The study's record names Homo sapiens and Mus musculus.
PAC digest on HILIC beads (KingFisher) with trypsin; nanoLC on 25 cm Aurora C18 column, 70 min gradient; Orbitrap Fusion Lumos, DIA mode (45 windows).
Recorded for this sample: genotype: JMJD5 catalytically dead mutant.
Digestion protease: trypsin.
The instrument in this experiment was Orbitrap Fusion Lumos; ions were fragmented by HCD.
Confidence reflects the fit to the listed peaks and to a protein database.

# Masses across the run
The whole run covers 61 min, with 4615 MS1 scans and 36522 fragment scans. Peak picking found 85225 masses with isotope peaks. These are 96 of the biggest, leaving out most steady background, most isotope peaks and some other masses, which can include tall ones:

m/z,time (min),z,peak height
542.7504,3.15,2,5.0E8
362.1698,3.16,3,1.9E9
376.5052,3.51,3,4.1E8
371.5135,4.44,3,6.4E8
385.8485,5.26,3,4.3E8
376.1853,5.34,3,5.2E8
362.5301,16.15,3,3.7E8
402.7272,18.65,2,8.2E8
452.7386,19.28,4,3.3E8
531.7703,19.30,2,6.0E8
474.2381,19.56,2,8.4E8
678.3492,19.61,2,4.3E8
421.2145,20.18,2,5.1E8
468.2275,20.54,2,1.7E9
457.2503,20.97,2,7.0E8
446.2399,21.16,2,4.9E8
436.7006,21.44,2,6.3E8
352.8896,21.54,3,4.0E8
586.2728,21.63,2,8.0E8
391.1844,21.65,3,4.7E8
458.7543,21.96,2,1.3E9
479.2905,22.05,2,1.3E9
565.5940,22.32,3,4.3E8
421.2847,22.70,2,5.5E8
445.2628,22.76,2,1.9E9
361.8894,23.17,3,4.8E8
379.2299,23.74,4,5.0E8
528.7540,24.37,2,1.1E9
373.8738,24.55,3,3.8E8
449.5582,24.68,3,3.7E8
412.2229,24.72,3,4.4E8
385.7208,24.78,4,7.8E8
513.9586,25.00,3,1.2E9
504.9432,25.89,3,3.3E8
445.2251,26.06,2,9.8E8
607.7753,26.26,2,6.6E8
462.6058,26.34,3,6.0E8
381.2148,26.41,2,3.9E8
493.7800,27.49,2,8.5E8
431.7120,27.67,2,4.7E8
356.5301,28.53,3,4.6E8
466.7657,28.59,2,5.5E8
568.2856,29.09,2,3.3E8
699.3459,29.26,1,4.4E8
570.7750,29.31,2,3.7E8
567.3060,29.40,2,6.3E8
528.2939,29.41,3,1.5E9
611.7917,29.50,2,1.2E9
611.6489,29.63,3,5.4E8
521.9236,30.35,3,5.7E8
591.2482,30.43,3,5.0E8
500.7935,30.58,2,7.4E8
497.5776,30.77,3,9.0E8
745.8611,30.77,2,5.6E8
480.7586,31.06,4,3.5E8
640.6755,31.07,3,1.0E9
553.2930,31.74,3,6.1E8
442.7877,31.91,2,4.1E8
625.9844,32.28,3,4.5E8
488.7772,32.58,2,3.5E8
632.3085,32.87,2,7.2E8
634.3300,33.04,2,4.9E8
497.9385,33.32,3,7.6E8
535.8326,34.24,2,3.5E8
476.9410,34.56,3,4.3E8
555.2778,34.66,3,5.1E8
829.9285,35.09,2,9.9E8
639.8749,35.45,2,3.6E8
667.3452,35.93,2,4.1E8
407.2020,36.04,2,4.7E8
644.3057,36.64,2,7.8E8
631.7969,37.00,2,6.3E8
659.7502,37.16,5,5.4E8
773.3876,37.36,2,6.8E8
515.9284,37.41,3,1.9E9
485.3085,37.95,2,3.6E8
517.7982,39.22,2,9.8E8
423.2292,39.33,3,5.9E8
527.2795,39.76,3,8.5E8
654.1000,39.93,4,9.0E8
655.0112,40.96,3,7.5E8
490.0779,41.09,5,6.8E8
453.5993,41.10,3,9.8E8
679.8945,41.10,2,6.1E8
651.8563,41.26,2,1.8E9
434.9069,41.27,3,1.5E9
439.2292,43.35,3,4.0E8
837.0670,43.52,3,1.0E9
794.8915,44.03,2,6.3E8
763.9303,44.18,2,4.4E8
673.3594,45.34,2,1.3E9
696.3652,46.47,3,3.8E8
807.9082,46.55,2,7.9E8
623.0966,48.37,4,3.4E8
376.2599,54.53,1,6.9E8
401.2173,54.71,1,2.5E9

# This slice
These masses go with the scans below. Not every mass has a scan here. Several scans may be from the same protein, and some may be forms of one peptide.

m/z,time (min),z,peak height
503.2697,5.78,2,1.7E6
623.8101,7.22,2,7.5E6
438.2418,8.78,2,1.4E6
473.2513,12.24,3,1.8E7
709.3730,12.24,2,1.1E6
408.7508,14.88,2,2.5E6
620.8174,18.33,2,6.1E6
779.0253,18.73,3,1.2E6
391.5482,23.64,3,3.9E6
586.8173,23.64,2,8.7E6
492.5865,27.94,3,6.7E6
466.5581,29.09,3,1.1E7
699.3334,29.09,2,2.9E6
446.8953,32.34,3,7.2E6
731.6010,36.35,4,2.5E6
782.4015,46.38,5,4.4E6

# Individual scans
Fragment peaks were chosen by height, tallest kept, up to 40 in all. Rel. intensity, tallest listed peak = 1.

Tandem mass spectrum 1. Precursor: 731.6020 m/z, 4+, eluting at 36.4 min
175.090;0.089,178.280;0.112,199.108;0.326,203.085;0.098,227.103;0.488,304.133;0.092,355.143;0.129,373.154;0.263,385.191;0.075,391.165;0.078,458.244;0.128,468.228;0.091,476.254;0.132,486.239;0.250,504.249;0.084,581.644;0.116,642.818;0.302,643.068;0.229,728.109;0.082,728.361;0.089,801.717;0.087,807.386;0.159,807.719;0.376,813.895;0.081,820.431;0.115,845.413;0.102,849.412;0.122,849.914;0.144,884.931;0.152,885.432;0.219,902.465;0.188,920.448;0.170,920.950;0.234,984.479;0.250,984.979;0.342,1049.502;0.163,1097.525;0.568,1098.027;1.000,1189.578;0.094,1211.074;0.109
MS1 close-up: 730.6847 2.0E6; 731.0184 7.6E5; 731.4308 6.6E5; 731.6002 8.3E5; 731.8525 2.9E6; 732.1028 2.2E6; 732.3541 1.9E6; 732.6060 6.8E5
Top candidate: MATSIPEPEGAAAATAQHSAEPWARMGGK (confidence 90%)
Ions assigned:
a2: 175.09
b2: 203.09
b3: 304.13
b4-18: 373.15
b4: 391.17
a5: 476.25
b5-18: 486.24
b5: 504.25
y24^3+: 807.39
y24^3+ iso1: 807.72
y15^2+: 813.90
y16^2+: 849.41
y16^2+ iso1: 849.91
y17^2+: 884.93
y8-17: 885.43
y8: 902.47
y18^2+: 920.45
y18^2+ iso1: 920.95
y20^2+: 984.48
y20^2+ iso1: 984.98
y22^2+: 1097.53
y22^2+ iso1: 1098.03
y11: 1189.58

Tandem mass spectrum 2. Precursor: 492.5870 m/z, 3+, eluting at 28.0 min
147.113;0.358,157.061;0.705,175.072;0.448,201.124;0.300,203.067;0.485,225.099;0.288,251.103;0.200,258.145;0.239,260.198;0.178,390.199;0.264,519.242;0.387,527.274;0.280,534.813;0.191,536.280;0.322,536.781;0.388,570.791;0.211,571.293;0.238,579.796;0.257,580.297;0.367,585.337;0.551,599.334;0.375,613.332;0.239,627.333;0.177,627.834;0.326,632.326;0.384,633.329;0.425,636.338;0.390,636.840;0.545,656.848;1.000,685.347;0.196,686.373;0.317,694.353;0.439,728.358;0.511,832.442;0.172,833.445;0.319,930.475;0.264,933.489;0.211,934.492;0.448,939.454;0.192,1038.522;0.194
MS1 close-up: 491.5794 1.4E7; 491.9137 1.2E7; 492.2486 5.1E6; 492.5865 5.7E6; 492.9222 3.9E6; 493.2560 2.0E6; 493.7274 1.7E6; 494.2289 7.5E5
Top candidate: YDEVRLDPNVQK (confidence 90%)
Ions assigned:
y1: 147.11
a2: 251.10
y2-17: 258.15
y9^2+: 534.81
y5: 585.34
y10^2+: 599.33
y11^2+: 656.85
Probably co-isolated: SDLSHTSLLENEK (3+, m/z 491.58): b2 203.07, y3 390.20, y4 519.24, y5 632.33, y7 832.44, y8 933.49

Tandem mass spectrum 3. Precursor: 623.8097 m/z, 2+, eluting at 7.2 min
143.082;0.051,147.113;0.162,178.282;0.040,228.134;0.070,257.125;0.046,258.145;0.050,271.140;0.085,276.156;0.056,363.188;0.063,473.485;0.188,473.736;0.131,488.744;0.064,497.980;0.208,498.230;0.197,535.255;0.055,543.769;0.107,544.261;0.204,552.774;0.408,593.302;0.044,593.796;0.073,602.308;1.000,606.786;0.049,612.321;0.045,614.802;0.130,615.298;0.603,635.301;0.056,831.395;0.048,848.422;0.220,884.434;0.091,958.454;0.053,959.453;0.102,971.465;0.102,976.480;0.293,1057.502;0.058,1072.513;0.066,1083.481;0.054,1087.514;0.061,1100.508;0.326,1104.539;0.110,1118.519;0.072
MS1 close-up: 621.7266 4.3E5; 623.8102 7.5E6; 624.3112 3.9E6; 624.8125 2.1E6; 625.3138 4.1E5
Top candidate: [+43.0058]-VQQGRTGNSEK (confidence 90%)
Ions assigned:
b1: 143.08
y1: 147.11
internal QQ: 257.13
y2-18: 258.15
b2: 271.14
y2: 276.16
y3: 363.19
y9^2+: 488.74
y10-18^2+: 543.77
y10-17^2+: 544.26
y10^2+: 552.77
b5: 612.32
precursor-18^2+: 614.80
precursor-17^2+: 615.30
y6: 635.30
y8-17: 831.40
y8: 848.42
b8: 884.43
y9-17: 959.45
b9: 971.47
y9: 976.48
a10: 1072.51
b10-17: 1083.48
y10-17: 1087.51
b10: 1100.51
y10: 1104.54

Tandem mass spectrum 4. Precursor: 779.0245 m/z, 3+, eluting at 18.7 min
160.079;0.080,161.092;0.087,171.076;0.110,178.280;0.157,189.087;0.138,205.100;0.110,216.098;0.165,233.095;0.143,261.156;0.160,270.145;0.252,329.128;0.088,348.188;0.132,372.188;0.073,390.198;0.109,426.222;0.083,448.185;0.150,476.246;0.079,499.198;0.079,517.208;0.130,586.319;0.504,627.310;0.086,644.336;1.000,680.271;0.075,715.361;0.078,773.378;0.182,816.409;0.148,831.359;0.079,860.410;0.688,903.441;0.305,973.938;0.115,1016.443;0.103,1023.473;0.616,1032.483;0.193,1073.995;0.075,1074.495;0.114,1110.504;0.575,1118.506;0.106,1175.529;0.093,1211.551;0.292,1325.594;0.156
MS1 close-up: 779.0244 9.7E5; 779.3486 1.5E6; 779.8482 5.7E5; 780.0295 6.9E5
Top candidate: STVTGERQSGDGQESTEPVENK (confidence 99%)
Ions assigned:
a2: 161.09
b2-18: 171.08
b2: 189.09
y2: 261.16
b3-18: 270.15
y3-18: 372.19
y3: 390.20
y5: 586.32
y6: 715.36
y7: 816.41
y8: 903.44
y18^2+: 973.94
y9: 1032.48
y20^2+: 1074.00
y20^2+ iso1: 1074.50
b11: 1118.51
b12: 1175.53

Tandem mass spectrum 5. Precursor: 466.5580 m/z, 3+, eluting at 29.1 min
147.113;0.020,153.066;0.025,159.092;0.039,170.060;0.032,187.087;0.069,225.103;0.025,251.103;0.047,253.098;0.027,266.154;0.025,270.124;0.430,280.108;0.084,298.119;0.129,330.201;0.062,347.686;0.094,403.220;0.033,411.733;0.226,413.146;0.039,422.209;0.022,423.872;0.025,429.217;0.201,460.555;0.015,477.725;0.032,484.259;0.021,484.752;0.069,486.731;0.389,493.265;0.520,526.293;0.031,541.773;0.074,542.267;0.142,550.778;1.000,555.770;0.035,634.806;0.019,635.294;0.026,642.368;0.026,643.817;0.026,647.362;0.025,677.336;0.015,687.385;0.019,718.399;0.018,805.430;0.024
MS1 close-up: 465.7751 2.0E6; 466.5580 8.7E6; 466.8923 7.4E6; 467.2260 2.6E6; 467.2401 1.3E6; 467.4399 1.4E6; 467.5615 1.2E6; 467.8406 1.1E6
Top candidate: [-17.0265]-QWDYYARREK (confidence 99%)
Ions assigned:
y1: 147.11
W immonium: 159.09
a2: 270.12
b2-18: 280.11
b2: 298.12
y5^2+: 330.20
y6-17^2+: 403.22
y6^2+: 411.73
b3: 413.15
precursor-18^3+: 460.56
y7-18^2+: 484.26
y7-17^2+: 484.75
y7^2+: 493.27
y8-18^2+: 541.77
y8-17^2+: 542.27
y8^2+: 550.78
y5-17: 642.37
y9^2+: 643.82
y6-17: 805.43

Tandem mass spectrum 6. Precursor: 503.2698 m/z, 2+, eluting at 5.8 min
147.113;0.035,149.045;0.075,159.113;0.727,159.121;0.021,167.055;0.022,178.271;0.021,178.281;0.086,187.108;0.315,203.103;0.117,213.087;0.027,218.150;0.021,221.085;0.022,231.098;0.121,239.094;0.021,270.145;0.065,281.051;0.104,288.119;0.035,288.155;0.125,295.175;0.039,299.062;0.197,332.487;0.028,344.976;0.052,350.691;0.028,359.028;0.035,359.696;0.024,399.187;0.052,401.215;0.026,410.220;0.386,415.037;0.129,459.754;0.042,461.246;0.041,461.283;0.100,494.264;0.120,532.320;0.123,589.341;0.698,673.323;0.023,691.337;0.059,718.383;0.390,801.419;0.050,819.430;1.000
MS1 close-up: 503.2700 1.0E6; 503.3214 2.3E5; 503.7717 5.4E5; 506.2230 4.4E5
Top candidate: SVTEGASARK (confidence 99%)
Ions assigned:
y1: 147.11
a2: 159.11
b2: 187.11
internal TE-28: 203.10
internal TE-18: 213.09
internal TE: 231.10
b3-18: 270.15
internal TEG: 288.12
b3: 288.16
y6^2+: 295.18
y7-18^2+: 350.69
y7^2+: 359.70
b4-18: 399.19
y8-18^2+: 401.22
y8^2+: 410.22
y9^2+: 459.75
y4: 461.28
precursor-18^2+: 494.26
y5: 532.32
y6: 589.34
y7: 718.38
y8-18: 801.42
y8: 819.43

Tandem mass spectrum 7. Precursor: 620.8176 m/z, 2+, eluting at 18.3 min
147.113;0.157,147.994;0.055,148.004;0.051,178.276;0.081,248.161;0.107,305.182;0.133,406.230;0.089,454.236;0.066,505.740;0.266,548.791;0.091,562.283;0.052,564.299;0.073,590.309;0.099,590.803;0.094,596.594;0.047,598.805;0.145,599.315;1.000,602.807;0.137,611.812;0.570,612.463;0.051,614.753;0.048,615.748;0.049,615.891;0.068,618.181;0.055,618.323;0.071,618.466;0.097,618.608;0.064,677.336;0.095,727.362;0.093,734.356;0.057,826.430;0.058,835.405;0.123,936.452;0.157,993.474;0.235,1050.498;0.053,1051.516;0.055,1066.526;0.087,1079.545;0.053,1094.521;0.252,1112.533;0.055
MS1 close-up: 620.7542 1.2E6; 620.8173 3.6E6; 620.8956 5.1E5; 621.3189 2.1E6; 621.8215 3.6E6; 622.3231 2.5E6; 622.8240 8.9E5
Top candidate: [+43.0058]-TGGRVYGTTGTK (confidence 85%)
Ions assigned:
y1: 147.11
y2: 248.16
y3: 305.18
y4: 406.23
y11^2+: 548.79
y6: 564.30
precursor-18^2+: 611.81
b6: 677.34
y7: 727.36
b7: 734.36
y8: 826.43
b8: 835.41
b9: 936.45
b10: 993.47
a11: 1066.53
y11-17: 1079.55
b11: 1094.52

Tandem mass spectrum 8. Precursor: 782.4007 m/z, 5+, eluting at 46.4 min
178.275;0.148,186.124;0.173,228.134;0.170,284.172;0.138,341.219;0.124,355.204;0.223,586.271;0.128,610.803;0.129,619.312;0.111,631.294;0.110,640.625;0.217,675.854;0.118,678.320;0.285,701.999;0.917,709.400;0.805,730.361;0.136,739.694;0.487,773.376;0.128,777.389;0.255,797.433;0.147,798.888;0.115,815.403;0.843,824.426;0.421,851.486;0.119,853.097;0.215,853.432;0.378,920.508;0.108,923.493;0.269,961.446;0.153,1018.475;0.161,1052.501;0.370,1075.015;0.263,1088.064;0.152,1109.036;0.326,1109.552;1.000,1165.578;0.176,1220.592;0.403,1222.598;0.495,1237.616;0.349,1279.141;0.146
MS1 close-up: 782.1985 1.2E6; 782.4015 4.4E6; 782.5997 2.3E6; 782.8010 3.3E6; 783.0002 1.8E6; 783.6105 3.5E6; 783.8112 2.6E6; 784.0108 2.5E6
Top candidate: NVMVSTGRDRQTNHC[+57.0215]YIAILNIIQGEVDPTQVHK via the M+1 peak (confidence 90%)
Ions assigned:
a2: 186.12
internal LN: 228.13
y2: 284.17
internal ILN: 341.22
y6^2+: 355.20
b15^3+: 586.27
y11-17^2+: 610.80
y11^2+: 619.31
b16^3+: 640.63
y12^2+: 675.85
b17^3+: 678.32
b18^3+: 702.00
y6: 709.40
b13^2+: 730.36
b19^3+: 739.69
b20^3+: 777.39
b14^2+: 798.89
b21^3+: 815.40
y7: 824.43
b22^3+: 853.10
b22^3+ iso1: 853.43
y8: 923.49
b18^2+: 1052.50
b19^2+: 1109.04
y10: 1109.55
b20^2+: 1165.58
y11-17: 1220.59
b21^2+: 1222.60
y11: 1237.62
b22^2+: 1279.14

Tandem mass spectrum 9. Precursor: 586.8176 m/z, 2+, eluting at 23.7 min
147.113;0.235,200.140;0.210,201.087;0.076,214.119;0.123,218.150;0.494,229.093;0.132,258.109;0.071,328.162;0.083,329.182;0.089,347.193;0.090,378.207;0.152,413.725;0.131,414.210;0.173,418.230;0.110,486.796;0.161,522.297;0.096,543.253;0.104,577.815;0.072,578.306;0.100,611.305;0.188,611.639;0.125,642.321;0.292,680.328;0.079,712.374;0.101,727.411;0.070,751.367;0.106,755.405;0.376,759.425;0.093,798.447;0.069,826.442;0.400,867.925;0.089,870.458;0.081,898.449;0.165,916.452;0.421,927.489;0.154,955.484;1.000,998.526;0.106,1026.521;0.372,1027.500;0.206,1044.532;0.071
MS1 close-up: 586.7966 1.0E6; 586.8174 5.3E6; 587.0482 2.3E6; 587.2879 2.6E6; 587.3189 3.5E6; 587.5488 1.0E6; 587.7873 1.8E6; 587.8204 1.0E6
Top candidate: RAADEVLAEAK (confidence 99%)
Ions assigned:
y1: 147.11
y2-18: 200.14
internal AE: 201.09
y2: 218.15
internal AAD: 258.11
y3-18: 329.18
y3: 347.19
b7^2+: 378.21
b8^2+: 413.73
b4: 414.21
y4: 418.23
b5: 543.25
precursor-18^2+: 577.82
precursor-17^2+: 578.31
b6: 642.32
a7: 727.41
b7: 755.41
y7: 759.43
a8: 798.45
b8: 826.44
a9: 927.49
b9: 955.48
a10: 998.53
b10: 1026.52

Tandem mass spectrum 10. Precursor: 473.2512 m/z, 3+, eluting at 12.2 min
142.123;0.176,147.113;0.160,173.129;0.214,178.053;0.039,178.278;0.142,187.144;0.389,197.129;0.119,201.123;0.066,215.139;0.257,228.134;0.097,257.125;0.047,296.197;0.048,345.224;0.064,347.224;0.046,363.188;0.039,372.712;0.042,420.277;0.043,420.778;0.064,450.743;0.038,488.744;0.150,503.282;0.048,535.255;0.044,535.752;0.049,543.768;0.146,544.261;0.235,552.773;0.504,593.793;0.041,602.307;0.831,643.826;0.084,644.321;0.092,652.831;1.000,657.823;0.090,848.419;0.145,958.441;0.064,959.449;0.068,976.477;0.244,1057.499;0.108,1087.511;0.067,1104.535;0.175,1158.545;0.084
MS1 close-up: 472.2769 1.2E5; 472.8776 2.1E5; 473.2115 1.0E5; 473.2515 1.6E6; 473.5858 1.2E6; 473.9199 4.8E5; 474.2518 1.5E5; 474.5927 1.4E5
Compared with scan 3, this peptide measures about 171.13 Da heavier. Shared peaks include that scan's y1, y3, y8, y9, y9^2+, y10 and y10^2+.
Top candidate: ITVQQGRTGNSEK (confidence 99%)
Ions assigned:
y1: 147.11
internal TV-28: 173.13
a2: 187.14
b2-18: 197.13
internal TV: 201.12
b2: 215.14
internal VQ: 228.13
internal QQ: 257.13
b3-18: 296.20
y3: 363.19
y9^2+: 488.74
y10-18^2+: 543.77
y10-17^2+: 544.26
y10^2+: 552.77
y11-17^2+: 593.79
y11^2+: 602.31
y12-18^2+: 643.83
y12-17^2+: 644.32
y12^2+: 652.83
y8: 848.42
y9-17: 959.45
y9: 976.48
y10-17: 1087.51
y10: 1104.54

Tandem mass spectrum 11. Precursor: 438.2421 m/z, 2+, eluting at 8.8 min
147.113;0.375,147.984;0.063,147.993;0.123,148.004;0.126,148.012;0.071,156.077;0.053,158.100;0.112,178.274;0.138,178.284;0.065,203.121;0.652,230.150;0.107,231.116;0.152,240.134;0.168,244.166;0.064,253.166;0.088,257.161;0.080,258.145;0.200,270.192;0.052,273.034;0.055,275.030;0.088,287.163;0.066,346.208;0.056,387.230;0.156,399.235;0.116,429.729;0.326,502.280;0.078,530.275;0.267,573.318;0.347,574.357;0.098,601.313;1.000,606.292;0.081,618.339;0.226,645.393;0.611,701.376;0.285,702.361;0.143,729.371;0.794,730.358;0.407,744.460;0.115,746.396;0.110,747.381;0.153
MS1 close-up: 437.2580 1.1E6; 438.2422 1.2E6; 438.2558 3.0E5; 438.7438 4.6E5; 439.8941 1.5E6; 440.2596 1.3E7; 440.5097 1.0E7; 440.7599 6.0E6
Top candidate: LREMAQK (confidence 99%)
Ions assigned:
y1: 147.11
b2-17: 253.17
y2-18: 257.16
y2-17: 258.15
b2: 270.19
y3: 346.21
b3: 399.24
precursor-17^2+: 429.73
a4: 502.28
b4: 530.28
a5: 573.32
b5: 601.31
y5: 606.29
a6: 701.38
b6: 729.37

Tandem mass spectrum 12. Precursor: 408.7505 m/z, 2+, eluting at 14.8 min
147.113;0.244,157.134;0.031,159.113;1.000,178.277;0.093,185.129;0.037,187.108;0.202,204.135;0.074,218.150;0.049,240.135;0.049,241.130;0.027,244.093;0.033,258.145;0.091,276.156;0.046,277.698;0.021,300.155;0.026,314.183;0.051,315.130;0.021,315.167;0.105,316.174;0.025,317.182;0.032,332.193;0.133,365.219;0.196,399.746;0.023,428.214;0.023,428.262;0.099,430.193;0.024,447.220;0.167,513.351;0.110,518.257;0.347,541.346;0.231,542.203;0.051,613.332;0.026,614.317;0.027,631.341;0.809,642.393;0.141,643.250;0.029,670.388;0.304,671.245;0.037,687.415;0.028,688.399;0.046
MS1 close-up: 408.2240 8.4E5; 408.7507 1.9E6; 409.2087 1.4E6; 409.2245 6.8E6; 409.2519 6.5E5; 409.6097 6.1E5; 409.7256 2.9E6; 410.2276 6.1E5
Top candidate: TRVALEK (confidence 75%)
Ions assigned:
y1: 147.11
b2-17: 241.13
y2-18: 258.15
y2: 276.16
precursor-18^2+: 399.75
b4: 428.26
a5: 513.35
b5: 541.35
a6: 642.39
b6: 670.39
Probably co-isolated: SVLADQGK (2+, m/z 409.22): b2 187.11, y2 204.14, y3 332.19, y4 447.22, y5 518.26, b6 614.32, y6 631.34

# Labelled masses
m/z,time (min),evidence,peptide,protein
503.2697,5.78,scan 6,SVTEGASARK,CDC73
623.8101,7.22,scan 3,[+43.0058]-VQQGRTGNSEK,FIP1L1
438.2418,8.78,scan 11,LREMAQK,SNW1
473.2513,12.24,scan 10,ITVQQGRTGNSEK,a variant or close relative of FIP1L1
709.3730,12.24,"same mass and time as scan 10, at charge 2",ITVQQGRTGNSEK,a variant or close relative of FIP1L1
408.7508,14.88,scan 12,TRVALEK (uncertain),"SNW1, if the peptide is right"
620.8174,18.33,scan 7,[+43.0058]-TGGRVYGTTGTK,FIP1L1
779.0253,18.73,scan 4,STVTGERQSGDGQESTEPVENK,CASC3
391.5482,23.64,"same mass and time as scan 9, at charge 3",RAADEVLAEAK,CDC73
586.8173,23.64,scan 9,RAADEVLAEAK,CDC73
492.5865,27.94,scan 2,YDEVRLDPNVQK,CDC73
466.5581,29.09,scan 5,[-17.0265]-QWDYYARREK,FIP1L1
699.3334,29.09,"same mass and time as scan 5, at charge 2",[-17.0265]-QWDYYARREK,FIP1L1
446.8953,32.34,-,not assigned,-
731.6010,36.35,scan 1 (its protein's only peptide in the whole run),MATSIPEPEGAAAATAQHSAEPWARMGGK,MAGED4 (rests on one peptide)
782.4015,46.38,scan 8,NVMVSTGRDRQTNHC[+57.0215]YIAILNIIQGEVDPTQVHK via the M+1 peak,TUBG1 (or a close relative)

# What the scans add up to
- Scans 2, 6 and 9: 3 peptides of Parafibromin (CDC73, Q6P1J9). These scans cover residues 126-136, 322-331 and 480-491 of its 531 residues.
- Scans 3, 5, 7 and 10: 4 peptides of Pre-mRNA 3'-end-processing factor FIP1 (FIP1L1, Q6UN15) or of its close relatives.